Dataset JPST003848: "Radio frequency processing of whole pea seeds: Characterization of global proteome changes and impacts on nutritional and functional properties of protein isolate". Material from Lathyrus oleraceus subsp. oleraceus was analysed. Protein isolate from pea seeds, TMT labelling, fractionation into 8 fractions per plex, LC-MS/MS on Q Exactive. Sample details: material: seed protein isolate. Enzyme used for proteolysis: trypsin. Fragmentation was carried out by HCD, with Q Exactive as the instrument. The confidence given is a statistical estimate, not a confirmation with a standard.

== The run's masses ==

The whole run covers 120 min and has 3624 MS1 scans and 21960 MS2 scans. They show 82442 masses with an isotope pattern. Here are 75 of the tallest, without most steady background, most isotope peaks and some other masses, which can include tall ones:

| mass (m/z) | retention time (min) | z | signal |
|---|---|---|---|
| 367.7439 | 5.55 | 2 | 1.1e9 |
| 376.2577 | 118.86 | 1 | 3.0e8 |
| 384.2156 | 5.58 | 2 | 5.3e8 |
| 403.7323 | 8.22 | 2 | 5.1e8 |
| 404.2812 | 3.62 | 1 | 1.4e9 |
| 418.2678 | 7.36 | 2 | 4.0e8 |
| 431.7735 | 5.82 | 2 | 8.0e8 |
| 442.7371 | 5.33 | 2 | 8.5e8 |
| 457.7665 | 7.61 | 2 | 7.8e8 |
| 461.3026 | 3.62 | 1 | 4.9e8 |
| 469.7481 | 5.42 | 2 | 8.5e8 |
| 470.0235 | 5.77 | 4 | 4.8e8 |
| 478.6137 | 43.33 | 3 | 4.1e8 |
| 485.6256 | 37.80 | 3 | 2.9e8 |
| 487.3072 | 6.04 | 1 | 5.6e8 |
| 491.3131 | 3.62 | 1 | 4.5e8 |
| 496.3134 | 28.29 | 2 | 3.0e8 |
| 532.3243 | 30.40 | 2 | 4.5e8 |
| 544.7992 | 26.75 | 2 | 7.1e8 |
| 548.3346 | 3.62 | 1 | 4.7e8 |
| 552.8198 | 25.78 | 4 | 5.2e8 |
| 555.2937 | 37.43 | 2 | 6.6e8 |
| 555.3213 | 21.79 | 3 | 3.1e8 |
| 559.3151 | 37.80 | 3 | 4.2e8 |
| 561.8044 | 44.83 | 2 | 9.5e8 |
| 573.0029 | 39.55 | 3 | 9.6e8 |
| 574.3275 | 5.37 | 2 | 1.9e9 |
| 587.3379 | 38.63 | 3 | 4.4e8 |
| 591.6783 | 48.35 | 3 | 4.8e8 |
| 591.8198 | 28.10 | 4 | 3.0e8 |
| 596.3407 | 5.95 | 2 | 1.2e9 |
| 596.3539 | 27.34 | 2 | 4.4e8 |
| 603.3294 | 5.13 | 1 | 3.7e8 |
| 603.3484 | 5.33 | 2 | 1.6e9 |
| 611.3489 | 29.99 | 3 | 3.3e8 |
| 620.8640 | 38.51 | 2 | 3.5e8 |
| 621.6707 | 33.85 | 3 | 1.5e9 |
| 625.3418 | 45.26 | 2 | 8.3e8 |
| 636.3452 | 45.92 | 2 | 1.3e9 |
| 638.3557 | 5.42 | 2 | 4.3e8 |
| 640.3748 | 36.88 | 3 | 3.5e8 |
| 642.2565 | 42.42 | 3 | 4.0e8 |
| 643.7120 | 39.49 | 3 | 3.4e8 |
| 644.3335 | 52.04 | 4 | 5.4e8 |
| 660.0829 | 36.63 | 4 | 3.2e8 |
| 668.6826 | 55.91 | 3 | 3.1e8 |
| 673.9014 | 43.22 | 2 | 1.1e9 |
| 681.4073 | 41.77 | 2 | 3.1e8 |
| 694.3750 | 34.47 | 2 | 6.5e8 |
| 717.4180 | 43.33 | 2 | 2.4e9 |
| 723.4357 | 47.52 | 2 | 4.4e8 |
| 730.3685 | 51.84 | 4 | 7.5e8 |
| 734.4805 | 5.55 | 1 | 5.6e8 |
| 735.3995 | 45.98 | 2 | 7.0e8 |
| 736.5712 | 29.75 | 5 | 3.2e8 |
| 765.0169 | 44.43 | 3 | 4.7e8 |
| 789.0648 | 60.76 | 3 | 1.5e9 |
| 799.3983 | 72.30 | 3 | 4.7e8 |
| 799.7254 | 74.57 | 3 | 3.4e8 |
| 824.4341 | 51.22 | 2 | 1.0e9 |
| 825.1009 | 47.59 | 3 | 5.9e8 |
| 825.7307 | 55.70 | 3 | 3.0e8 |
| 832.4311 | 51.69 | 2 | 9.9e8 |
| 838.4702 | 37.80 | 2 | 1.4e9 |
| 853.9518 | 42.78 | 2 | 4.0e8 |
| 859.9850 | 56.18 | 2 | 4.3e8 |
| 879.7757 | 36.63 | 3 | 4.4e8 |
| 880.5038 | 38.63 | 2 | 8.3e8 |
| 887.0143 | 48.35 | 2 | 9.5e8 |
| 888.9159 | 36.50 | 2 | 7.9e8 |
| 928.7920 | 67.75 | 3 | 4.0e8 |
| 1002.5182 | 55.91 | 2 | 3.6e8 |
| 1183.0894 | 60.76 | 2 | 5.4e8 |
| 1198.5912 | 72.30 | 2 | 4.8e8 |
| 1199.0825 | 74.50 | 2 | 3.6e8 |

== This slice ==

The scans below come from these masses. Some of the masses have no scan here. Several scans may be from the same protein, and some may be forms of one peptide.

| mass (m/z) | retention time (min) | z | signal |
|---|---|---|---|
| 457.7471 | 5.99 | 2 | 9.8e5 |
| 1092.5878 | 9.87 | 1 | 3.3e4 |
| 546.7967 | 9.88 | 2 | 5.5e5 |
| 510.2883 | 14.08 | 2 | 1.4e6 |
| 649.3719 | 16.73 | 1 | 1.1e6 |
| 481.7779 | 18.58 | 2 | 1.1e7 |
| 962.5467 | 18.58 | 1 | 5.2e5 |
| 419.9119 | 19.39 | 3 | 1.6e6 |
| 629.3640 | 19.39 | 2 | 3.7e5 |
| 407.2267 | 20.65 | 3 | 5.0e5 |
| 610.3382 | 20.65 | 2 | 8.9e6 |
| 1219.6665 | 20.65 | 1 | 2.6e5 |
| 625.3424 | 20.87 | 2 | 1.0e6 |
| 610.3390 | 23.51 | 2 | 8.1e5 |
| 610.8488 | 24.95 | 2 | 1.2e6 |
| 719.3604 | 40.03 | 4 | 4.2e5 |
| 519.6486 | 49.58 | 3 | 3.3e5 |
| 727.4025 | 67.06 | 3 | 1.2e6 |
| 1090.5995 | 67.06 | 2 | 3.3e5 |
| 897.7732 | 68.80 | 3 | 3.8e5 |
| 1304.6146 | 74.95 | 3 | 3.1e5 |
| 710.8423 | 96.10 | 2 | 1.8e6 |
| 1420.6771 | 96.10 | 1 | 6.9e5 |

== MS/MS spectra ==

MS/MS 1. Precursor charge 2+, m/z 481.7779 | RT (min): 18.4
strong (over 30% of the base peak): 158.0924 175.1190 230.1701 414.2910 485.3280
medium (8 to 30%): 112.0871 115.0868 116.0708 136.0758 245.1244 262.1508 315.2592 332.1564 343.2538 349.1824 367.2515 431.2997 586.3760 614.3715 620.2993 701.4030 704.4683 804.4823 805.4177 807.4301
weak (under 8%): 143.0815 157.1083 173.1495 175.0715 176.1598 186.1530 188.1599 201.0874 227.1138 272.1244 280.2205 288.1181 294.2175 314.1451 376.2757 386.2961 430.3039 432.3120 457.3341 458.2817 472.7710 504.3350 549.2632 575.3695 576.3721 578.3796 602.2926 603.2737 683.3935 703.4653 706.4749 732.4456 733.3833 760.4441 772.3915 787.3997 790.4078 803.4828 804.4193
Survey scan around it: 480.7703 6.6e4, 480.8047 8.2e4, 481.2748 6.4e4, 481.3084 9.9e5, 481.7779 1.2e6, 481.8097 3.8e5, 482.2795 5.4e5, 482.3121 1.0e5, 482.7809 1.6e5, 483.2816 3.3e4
Interpretation: (+229.16)-LAAESSR
Est. probability: 99%
Other possibilities: none in contention
Ion assignments: 230.1701 [cleaved tag], 175.1190 [y1], 414.2910 [b2], 158.0924 [y1-NH3], 485.3280 [b3], 343.2538 [b1], 349.1824 [y3], 614.3715 [b4], 620.2993 [y6], 315.2592 [a1], 112.0871 [imm. R-NH3], 245.1244 [y2-NH3], 115.0868 [internal-AA-CO], 332.1564 [y3-NH3], 586.3760 [a4], 701.4030 [b5], 262.1508 [y2], 386.2961 [a2], 272.1244 [internal-AAE], 549.2632 [y5], 143.0815 [internal-AA], 683.3935 [b5-H2O], 175.0715 [internal-SS], 457.3341 [a3], 157.1083 [y1-H2O], 201.0874 [internal-AE], 288.1181 [internal-AES], 602.2926 [y6-H2O], 472.7710 [parent-H2O++], 603.2737 [y6-NH3]

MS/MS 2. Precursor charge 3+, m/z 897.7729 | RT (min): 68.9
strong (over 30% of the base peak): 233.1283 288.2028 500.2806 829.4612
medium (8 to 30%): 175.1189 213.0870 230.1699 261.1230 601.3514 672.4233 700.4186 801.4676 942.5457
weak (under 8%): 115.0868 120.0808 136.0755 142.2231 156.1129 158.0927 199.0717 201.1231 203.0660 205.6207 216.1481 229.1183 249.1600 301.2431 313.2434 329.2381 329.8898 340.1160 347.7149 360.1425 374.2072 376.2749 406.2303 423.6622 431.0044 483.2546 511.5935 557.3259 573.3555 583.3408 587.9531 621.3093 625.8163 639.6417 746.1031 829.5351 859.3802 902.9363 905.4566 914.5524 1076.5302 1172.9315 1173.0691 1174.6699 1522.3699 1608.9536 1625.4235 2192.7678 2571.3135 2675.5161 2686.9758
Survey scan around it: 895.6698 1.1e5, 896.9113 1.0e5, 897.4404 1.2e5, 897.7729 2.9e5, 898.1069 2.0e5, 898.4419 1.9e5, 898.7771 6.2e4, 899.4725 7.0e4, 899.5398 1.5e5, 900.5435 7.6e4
Interpretation: (+229.16)-VNGTVEIPYISDENADEDPDIR at M+1
Est. probability: 90%
Other possibilities: none in contention
Ion assignments: 288.2028 [y2], 829.4612 [b6], 500.2806 [y4], 233.1283 [internal-PY-CO], 601.3514 [b4], 700.4186 [b5], 230.1699 [cleaved tag], 175.1189 [y1], 261.1230 [internal-PY], 942.5457 [b7], 801.4676 [a6], 672.4233 [a5], 213.0870 [internal-DP], 573.3555 [a4], 136.0755 [imm. Y], 329.2381 [b1], 301.2431 [a1], 483.2546 [y4-NH3], 201.1231 [internal-TV], 914.5524 [a7], 229.1183 [internal-VE], 583.3408 [b4-H2O], 203.0660 [internal-SD], 859.3802 [y7], 374.2072 [internal-IPY], 158.0927 [y1-NH3]

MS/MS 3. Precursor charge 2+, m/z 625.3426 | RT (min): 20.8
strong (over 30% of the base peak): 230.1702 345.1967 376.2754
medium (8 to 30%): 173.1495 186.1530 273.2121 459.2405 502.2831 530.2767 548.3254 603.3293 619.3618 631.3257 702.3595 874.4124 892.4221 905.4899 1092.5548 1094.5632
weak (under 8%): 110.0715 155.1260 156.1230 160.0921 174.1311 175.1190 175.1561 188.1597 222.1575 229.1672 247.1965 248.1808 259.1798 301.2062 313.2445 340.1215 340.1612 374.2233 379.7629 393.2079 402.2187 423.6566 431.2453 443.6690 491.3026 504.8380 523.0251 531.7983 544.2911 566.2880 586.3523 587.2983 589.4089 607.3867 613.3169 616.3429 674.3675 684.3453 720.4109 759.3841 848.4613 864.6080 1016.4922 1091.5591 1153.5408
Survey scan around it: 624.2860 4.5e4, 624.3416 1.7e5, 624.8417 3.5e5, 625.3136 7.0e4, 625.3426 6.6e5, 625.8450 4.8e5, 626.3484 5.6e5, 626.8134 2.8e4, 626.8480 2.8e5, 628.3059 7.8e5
Interpretation: (+229.16)-DGGATAGDK(+229.16)
Est. probability: 99%
Other possibilities: none in contention
Ion assignments: 230.1702 [cleaved tag], 376.2754 [y1], 345.1967 [b1], 530.2767 [b4], 874.4124 [b8], 631.3257 [b5], 502.2831 [a4], 459.2405 [b3], 905.4899 [y8], 702.3595 [b6], 603.3293 [a5], 548.3254 [y3], 619.3618 [y4], 402.2187 [b2], 720.4109 [y5], 491.3026 [y2], 374.2233 [a2], 616.3429 [parent-H2O++], 431.2453 [a3], 613.3169 [b5-H2O], 674.3675 [a6], 759.3841 [b7], 684.3453 [b6-H2O], 848.4613 [y7]

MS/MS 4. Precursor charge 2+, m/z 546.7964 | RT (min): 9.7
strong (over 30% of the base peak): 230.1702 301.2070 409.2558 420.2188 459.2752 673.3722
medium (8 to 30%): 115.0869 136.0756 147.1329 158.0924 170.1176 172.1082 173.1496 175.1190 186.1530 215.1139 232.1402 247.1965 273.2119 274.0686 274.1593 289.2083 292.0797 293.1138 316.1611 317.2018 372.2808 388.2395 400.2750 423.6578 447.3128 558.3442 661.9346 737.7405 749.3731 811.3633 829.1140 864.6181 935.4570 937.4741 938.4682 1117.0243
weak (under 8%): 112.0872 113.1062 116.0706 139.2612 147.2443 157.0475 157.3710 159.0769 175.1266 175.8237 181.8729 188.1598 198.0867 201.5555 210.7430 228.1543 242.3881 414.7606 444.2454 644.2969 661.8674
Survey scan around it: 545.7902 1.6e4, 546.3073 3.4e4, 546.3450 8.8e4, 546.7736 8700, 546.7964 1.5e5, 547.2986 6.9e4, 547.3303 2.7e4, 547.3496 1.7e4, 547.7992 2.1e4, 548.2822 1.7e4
Interpretation: (+229.16)-SAAVDSTGR
Est. probability: 99%
Other possibilities: none in contention
Ion assignments: 230.1702 [cleaved tag], 420.2188 [y4], 459.2752 [b3], 673.3722 [b5], 175.1190 [y1], 158.0924 [y1-NH3], 388.2395 [b2], 215.1139 [y2-NH3], 316.1611 [y3-NH3], 558.3442 [b4], 232.1402 [y2], 317.2018 [b1], 289.2083 [a1], 112.0872 [imm. R-NH3]

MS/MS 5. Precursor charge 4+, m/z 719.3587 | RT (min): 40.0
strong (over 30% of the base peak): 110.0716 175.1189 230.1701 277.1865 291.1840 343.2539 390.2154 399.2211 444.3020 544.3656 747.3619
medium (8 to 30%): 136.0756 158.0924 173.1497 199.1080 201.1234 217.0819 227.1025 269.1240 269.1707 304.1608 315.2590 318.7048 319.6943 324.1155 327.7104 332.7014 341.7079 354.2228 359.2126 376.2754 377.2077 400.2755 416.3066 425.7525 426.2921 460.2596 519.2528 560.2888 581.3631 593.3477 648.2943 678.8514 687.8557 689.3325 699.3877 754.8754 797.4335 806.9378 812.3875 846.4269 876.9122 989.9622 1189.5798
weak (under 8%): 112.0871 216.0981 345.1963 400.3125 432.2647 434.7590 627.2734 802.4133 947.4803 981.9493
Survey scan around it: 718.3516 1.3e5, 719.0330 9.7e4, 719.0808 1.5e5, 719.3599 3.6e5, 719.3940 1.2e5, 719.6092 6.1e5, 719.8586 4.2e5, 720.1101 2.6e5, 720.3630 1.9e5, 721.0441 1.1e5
Interpretation: (+229.16)-LTHTDVPEEDRYGNATVVENTER
Est. probability: 99%
Other possibilities: none in contention
Ion assignments: 399.2211 [b5++], 110.0716 [imm. H], 230.1701 [cleaved tag], 390.2154 [b5-H2O++], 444.3020 [b2], 175.1189 [y1], 343.2539 [b1], 291.1840 [b3++], 747.3619 [y6], 797.4335 [b5], 519.2528 [y4], 989.9622 [y17++], 648.2943 [y5], 581.3631 [b3], 754.8754 [y13++], 332.7014 [b4-H2O++], 341.7079 [b4++], 227.1025 [internal-PE], 158.0924 [y1-NH3], 846.4269 [y7], 136.0756 [imm. Y], 1189.5798 [y11], 426.2921 [b2-H2O], 315.2590 [a1], 199.1080 [internal-PE-CO], 217.0819 [internal-TD], 416.3066 [a2], 201.1234 [internal-TV], 304.1608 [y2], 876.9122 [y15++], 812.3875 [y14++], 216.0981 [internal-NT], 112.0871 [imm. R-NH3], 627.2734 [internal-PEEDR], 947.4803 [y8]

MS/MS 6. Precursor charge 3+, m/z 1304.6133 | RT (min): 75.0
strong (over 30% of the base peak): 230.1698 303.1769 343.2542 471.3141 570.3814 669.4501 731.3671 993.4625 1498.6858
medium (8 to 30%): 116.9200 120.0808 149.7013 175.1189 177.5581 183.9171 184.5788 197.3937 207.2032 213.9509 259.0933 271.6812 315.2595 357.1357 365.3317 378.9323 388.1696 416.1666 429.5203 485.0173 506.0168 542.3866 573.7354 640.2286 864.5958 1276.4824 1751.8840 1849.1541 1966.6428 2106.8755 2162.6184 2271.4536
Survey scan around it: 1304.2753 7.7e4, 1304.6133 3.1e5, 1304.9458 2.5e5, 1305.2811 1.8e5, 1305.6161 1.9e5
Interpretation: none found

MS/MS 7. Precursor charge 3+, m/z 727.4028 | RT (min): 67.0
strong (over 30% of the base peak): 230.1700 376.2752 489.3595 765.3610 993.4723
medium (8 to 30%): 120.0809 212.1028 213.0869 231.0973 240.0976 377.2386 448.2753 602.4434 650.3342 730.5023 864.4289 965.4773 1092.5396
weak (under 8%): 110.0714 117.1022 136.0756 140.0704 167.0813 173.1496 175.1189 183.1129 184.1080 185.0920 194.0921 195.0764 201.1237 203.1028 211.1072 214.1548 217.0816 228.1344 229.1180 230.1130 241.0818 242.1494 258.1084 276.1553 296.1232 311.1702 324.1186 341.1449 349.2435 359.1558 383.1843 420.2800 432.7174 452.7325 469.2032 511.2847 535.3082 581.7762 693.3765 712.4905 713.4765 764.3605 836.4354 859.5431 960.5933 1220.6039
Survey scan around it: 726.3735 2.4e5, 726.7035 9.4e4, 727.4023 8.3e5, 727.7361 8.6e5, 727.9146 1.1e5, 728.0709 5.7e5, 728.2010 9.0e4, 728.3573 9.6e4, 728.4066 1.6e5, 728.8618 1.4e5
Interpretation: (+229.16)-FASDDVEVQTEQILK(+229.16)
Est. probability: 99%
Other possibilities: none in contention
Ion assignments: 765.3610 [b5], 489.3595 [y2], 376.2752 [y1], 993.4723 [b7], 230.1700 [cleaved tag], 864.4289 [b6], 602.4434 [y3], 650.3342 [b4], 377.2386 [b1], 212.1028 [internal-QT-H2O], 730.5023 [y4], 448.2753 [b2], 1092.5396 [b8], 120.0809 [imm. F], 240.0976 [internal-EQ-H2O], 213.0869 [internal-TE-H2O], 231.0973 [internal-TE], 965.4773 [a7], 359.1558 [internal-QTE], 713.4765 [y4-NH3], 203.1028 [internal-TE-CO], 228.1344 [internal-VQ], 960.5933 [y6], 535.3082 [b3], 859.5431 [y5], 201.1237 [internal-VE-CO], 230.1130 [internal-QT], 341.1449 [internal-QTE-H2O], 258.1084 [internal-EQ], 349.2435 [a1], 211.1072 [internal-VE-H2O], 214.1548 [internal-QI-CO], 229.1180 [internal-VE], 836.4354 [a6], 420.2800 [a2], 242.1494 [internal-QI], 712.4905 [y4-H2O], 1220.6039 [b9]

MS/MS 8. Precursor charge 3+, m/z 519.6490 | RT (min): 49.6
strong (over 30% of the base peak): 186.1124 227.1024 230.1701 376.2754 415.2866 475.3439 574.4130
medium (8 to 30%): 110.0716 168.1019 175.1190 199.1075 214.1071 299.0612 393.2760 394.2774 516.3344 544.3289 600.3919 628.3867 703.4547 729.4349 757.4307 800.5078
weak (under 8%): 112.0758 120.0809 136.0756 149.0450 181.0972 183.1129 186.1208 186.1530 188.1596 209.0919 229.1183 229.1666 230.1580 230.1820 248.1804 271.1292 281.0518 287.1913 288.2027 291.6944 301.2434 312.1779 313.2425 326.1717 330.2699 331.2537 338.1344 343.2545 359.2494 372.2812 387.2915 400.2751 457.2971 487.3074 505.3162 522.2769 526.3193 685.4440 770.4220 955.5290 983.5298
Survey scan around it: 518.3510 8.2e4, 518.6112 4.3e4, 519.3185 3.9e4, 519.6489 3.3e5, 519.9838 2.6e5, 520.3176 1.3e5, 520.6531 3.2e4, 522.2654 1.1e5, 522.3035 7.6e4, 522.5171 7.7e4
Interpretation: (+229.16)-IGK(+100.02)EPEVVK(+229.16)
Est. probability: 90%
Other possibilities: none in contention
Ion assignments: 230.1701 [cleaved tag], 376.2754 [y1], 475.3439 [y2], 574.4130 [y3], 628.3867 [b3], 600.3919 [a3], 757.4307 [b4], 703.4547 [y4], 800.5078 [y5], 729.4349 [a4], 326.1717 [internal-PEV], 685.4440 [y4-H2O], 983.5298 [b6], 343.2545 [b1], 400.2751 [b2], 359.2494 [y1-NH3], 955.5290 [a6], 372.2812 [a2]

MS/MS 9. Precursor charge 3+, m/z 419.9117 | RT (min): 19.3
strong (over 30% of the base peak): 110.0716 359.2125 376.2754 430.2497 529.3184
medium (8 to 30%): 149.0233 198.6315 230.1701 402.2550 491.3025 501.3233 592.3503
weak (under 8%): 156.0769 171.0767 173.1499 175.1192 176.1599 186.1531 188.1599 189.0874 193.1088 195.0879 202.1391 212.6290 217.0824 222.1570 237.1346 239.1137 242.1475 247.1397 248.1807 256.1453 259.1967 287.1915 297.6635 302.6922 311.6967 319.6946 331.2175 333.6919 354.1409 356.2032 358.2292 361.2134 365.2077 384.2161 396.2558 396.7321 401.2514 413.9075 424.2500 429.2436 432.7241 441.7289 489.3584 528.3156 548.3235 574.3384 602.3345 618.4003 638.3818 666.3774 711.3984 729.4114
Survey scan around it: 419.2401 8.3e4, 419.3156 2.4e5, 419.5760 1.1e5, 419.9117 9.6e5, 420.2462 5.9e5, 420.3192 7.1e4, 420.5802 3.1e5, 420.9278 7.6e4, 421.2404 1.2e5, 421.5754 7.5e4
Interpretation: (+229.16)-EAVHTDK(+229.16)
Est. probability: 99%
Other possibilities: none in contention
Ion assignments: 110.0716 [imm. H], 430.2497 [b2], 529.3184 [b3], 376.2754 [y1], 359.2125 [b1], 230.1701 [cleaved tag], 402.2550 [a2], 592.3503 [y3], 501.3233 [a3], 491.3025 [y2], 331.2175 [a1], 356.2032 [y4-H2O++], 333.6919 [b4++], 239.1137 [internal-HT], 441.7289 [b6++], 354.1409 [internal-HTD], 574.3384 [y3-H2O], 365.2077 [y4++], 666.3774 [b4], 189.0874 [internal-TD-CO], 711.3984 [y4-H2O], 413.9075 [parent-H2O+++], 237.1346 [internal-VH], 729.4114 [y4], 217.0824 [internal-TD], 638.3818 [a4], 432.7241 [b6-H2O++], 384.2161 [b5++]

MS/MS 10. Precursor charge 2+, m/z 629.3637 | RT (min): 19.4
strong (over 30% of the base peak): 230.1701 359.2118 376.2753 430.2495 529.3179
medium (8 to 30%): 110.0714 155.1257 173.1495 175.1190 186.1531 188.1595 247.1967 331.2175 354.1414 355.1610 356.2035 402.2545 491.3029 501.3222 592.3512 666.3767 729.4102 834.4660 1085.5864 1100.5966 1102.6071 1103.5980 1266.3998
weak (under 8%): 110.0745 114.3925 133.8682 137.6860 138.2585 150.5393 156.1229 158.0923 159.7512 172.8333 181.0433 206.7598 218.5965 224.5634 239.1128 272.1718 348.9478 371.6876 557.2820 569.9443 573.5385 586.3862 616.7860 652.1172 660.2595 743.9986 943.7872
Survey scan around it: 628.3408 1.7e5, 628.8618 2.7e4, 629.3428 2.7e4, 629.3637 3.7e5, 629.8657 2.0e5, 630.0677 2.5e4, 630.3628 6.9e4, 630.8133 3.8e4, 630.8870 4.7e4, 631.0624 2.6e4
Same neutral mass as scan 9, in a different charge state and at about the same time. The peaks in common include that scan's b1, b2, b3, b4, y1, y2, y3 and y4.
Interpretation: (+229.16)-EAVHTDK(+229.16)
Est. probability: 99%
Other possibilities: none in contention
Ion assignments: 230.1701 [cleaved tag], 376.2753 [y1], 430.2495 [b2], 359.2118 [b1], 529.3179 [b3], 110.0714 [imm. H], 592.3512 [y3], 331.2175 [a1], 729.4102 [y4], 491.3029 [y2], 402.2545 [a2], 501.3222 [a3], 666.3767 [b4], 356.2035 [y4-H2O++], 354.1414 [internal-HTD], 239.1128 [internal-HT]

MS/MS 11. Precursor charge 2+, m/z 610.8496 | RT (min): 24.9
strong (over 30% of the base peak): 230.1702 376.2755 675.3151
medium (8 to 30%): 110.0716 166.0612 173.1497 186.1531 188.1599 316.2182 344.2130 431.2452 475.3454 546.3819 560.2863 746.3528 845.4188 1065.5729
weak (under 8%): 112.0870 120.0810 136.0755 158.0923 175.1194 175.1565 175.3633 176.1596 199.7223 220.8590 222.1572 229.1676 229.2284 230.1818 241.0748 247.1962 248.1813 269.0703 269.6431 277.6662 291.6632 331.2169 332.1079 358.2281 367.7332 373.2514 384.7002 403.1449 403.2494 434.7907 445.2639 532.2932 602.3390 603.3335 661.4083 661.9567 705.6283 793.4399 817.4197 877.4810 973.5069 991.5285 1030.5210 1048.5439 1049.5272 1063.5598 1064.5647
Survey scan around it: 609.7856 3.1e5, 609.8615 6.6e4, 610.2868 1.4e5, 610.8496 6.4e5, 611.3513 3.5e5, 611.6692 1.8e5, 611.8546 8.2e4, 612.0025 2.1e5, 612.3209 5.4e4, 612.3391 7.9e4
Interpretation: (+229.16)-NSEDAVK(+229.16)
Est. probability: 99%
Other possibilities: none in contention
Ion assignments: 230.1702 [cleaved tag], 675.3151 [b4], 376.2755 [y1], 746.3528 [b5], 546.3819 [y3], 344.2130 [b1], 475.3454 [y2], 845.4188 [b6], 560.2863 [b3], 316.2182 [a1], 431.2452 [b2], 661.4083 [y4], 532.2932 [a3], 877.4810 [y6], 403.2494 [a2], 403.1449 [internal-SEDA], 602.3390 [parent-NH3++], 817.4197 [a6], 332.1079 [internal-SED]

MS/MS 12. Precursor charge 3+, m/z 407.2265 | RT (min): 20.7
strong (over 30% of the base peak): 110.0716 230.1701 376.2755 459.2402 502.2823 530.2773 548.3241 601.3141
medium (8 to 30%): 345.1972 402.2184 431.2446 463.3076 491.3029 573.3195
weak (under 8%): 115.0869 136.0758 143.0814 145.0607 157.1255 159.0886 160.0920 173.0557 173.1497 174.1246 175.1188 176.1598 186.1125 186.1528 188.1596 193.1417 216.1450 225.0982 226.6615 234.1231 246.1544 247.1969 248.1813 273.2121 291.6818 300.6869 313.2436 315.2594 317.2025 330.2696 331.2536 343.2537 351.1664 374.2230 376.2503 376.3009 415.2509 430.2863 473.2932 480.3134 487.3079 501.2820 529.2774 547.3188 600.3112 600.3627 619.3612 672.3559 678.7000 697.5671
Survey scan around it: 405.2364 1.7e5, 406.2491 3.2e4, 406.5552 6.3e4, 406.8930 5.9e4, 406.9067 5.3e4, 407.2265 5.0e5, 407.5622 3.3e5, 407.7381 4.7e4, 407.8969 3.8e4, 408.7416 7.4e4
Interpretation: (+229.16)-DGGAAAGDK(+229.16)
Est. probability: 99%
Other possibilities: none in contention
Ion assignments: 530.2773 [b4], 502.2823 [a4], 376.2755 [y1], 459.2402 [b3], 230.1701 [cleaved tag], 548.3241 [y3], 601.3141 [b5], 573.3195 [a5], 491.3029 [y2], 431.2446 [a3], 345.1972 [b1], 402.2184 [b2], 619.3612 [y4], 115.0869 [internal-AA-CO], 473.2932 [y2-H2O], 145.0607 [internal-GD-CO], 246.1544 [y2++], 143.0814 [internal-AA], 173.0557 [internal-GD], 374.2230 [a2], 672.3559 [b6], 317.2025 [a1]

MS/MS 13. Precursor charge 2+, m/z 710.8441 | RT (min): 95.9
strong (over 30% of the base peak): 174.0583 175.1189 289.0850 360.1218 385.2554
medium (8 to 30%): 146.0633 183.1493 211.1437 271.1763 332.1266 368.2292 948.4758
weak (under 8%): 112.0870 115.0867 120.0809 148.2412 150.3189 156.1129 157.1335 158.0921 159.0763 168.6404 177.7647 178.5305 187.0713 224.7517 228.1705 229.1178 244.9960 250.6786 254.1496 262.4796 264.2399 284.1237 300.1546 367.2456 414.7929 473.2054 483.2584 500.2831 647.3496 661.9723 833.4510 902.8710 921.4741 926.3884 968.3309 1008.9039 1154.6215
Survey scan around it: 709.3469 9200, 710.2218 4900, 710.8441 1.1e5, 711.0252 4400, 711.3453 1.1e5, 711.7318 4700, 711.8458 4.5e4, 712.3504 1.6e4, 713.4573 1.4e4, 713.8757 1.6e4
Interpretation: (+42.01)-MDAIDSVFDPLR
Est. probability: 99%
Other possibilities: none in contention
Ion assignments: 385.2554 [y3], 289.0850 [b2], 174.0583 [b1], 175.1189 [y1], 360.1218 [b3], 146.0633 [a1], 368.2292 [y3-NH3], 332.1266 [a3], 183.1493 [internal-PL-CO], 211.1437 [internal-PL], 271.1763 [y2-NH3], 948.4758 [y8], 187.0713 [internal-DA], 647.3496 [y5], 833.4510 [y7], 158.0921 [y1-NH3], 500.2831 [y4], 159.0763 [internal-DA-CO], 300.1546 [internal-DAI], 367.2456 [y3-H2O], 473.2054 [b4], 229.1178 [internal-ID], 120.0809 [imm. F], 483.2584 [y4-NH3], 112.0870 [imm. R-NH3]

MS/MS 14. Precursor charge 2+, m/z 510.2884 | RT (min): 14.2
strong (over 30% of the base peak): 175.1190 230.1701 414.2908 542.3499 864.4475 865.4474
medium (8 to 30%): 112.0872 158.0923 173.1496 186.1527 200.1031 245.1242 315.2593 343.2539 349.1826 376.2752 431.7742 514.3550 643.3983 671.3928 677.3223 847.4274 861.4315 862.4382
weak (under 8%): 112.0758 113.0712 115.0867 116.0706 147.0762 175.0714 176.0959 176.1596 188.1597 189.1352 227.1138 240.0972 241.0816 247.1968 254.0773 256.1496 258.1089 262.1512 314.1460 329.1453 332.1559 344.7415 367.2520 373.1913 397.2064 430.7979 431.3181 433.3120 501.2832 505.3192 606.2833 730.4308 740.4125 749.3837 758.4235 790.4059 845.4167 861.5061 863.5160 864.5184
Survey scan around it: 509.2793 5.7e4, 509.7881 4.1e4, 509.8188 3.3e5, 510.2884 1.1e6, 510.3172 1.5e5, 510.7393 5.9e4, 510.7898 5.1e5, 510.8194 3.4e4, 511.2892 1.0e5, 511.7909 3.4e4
Interpretation: (+229.16)-LAQESSR
Est. probability: 99%
Other possibilities: none in contention
Ion assignments: 230.1701 [cleaved tag], 414.2908 [b2], 175.1190 [y1], 542.3499 [b3], 349.1826 [y3], 158.0923 [y1-NH3], 677.3223 [y6], 343.2539 [b1], 671.3928 [b4], 315.2593 [a1], 245.1242 [y2-NH3], 200.1031 [internal-AQ], 643.3983 [a4], 112.0872 [imm. R-NH3], 514.3550 [a3], 758.4235 [b5], 332.1559 [y3-NH3], 329.1453 [internal-AQE], 740.4125 [b5-H2O], 262.1512 [y2], 258.1089 [internal-QE], 606.2833 [y5], 501.2832 [parent-H2O++], 175.0714 [internal-SS], 240.0972 [internal-QE-H2O], 730.4308 [a5], 147.0762 [internal-SS-CO]

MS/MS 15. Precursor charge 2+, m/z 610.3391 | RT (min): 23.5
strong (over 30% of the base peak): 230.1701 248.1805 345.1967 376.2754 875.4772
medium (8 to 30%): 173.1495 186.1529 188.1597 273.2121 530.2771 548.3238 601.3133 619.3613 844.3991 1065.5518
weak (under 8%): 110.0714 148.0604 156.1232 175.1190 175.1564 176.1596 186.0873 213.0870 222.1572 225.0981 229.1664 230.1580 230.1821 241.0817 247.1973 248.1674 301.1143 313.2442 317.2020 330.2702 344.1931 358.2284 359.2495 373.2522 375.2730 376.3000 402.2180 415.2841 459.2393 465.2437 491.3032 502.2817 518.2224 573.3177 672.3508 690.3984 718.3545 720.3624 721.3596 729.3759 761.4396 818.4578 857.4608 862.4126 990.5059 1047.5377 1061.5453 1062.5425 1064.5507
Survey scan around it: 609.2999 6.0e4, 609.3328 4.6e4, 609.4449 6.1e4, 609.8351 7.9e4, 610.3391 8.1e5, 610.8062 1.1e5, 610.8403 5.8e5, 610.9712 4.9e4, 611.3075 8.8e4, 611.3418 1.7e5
The same neutral mass as scan 12, in a different charge state, but 3 min later. The peaks in common include scan 12's b3, b4, b5, b6, y1, y2, y3 and y4.
Interpretation: (+229.16)-DGGAAAGDK(+229.16)
Est. probability: 99%
Other possibilities: none in contention
Ion assignments: 345.1967 [b1], 230.1701 [cleaved tag], 376.2754 [y1], 875.4772 [y8], 844.3991 [b8], 548.3238 [y3], 601.3133 [b5], 619.3613 [y4], 530.2771 [b4], 672.3508 [b6], 502.2817 [a4], 459.2393 [b3], 491.3032 [y2], 690.3984 [y5], 573.3177 [a5], 402.2180 [b2], 818.4578 [y7], 359.2495 [y1-NH3], 729.3759 [b7], 761.4396 [y6], 186.0873 [internal-GGA], 857.4608 [y8-H2O], 317.2020 [a1]

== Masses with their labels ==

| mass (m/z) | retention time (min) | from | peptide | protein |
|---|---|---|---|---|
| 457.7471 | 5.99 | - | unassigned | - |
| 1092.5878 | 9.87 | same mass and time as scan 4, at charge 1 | (+229.16)-SAAVDSTGR | phosphoglucomutase (alpha-D-glucose-1,6-bisphosphate-dependent) (A0A9D5A9R0) |
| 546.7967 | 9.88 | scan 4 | (+229.16)-SAAVDSTGR | phosphoglucomutase (alpha-D-glucose-1,6-bisphosphate-dependent) (A0A9D5A9R0) |
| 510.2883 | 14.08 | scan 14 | (+229.16)-LAQESSR | a variant or close relative of Histone H2B (A0A9D4WP72) |
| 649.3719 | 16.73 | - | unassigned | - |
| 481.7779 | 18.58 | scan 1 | (+229.16)-LAAESSR | Histone H2B (A0A9D4WP72) |
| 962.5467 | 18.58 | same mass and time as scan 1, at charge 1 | (+229.16)-LAAESSR | Histone H2B (A0A9D4WP72) |
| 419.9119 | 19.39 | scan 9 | (+229.16)-EAVHTDK(+229.16) | Uncharacterized protein (A0A9D5AJ66) |
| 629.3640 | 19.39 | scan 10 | (+229.16)-EAVHTDK(+229.16) | Uncharacterized protein (A0A9D5AJ66) |
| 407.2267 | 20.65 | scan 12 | (+229.16)-DGGAAAGDK(+229.16) | Histone H2B (A0A9D4WP72) |
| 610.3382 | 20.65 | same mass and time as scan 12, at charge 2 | (+229.16)-DGGAAAGDK(+229.16) | Histone H2B (A0A9D4WP72) |
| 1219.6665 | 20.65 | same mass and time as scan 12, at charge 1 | (+229.16)-DGGAAAGDK(+229.16) | Histone H2B (A0A9D4WP72) |
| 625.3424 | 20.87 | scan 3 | (+229.16)-DGGATAGDK(+229.16) | a variant or close relative of Histone H2B (A0A9D4WP72) |
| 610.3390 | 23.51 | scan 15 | (+229.16)-DGGAAAGDK(+229.16) | Histone H2B (A0A9D4WP72) |
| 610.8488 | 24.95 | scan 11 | (+229.16)-NSEDAVK(+229.16) | phosphoglucomutase (alpha-D-glucose-1,6-bisphosphate-dependent) (A0A9D5A9R0) |
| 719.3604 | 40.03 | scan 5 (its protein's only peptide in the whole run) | (+229.16)-LTHTDVPEEDRYGNATVVENTER | Activator of Hsp90 ATPase AHSA1-like N-terminal domain-containing protein (A0A9D4XU02) (rests on one peptide) |
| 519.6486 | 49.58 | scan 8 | (+229.16)-IGK(+100.02)EPEVVK(+229.16) | Lipocalin/cytosolic fatty-acid binding domain-containing protein (A0A9D4X6Z1) |
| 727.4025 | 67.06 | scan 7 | (+229.16)-FASDDVEVQTEQILK(+229.16) | Uncharacterized protein (A0A9D5AJ66) |
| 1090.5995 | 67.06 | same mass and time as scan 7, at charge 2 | (+229.16)-FASDDVEVQTEQILK(+229.16) | Uncharacterized protein (A0A9D5AJ66) |
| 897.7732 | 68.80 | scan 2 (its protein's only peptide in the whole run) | (+229.16)-VNGTVEIPYISDENADEDPDIR at M+1 | Activator of Hsp90 ATPase AHSA1-like N-terminal domain-containing protein (A0A9D4XU02) (rests on one peptide) |
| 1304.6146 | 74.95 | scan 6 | unassigned | - |
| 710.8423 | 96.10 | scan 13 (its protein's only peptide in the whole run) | (+42.01)-MDAIDSVFDPLR | Protein transport protein Sec61 subunit gamma (A0A9D5AIP6) (rests on one peptide) |
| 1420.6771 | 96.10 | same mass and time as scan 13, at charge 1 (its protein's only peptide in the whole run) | (+42.01)-MDAIDSVFDPLR | Protein transport protein Sec61 subunit gamma (A0A9D5AIP6) (rests on one peptide) |

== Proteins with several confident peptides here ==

- Scans 1, 3, 12, 14 and 15: 4 peptides of Histone H2B (KIW84_052169, A0A9D4WP72) or of its close relatives.
- Scans 2 and 5: 2 peptides of Activator of Hsp90 ATPase AHSA1-like N-terminal domain-containing protein (KIW84_032320, A0A9D4XU02). These scans cover residues 106-127 and 314-336 of its 354 residues.
- Scans 4 and 11: 2 peptides of phosphoglucomutase (alpha-D-glucose-1,6-bisphosphate-dependent) (KIW84_064953, A0A9D5A9R0). These scans cover residues 370-378 and 586-592 of its 618 residues.
- Scans 7, 9 and 10: 2 peptides of Uncharacterized protein (KIW84_054967, A0A9D5AJ66). These scans cover residues 65-71 and 104-118 of its 187 residues.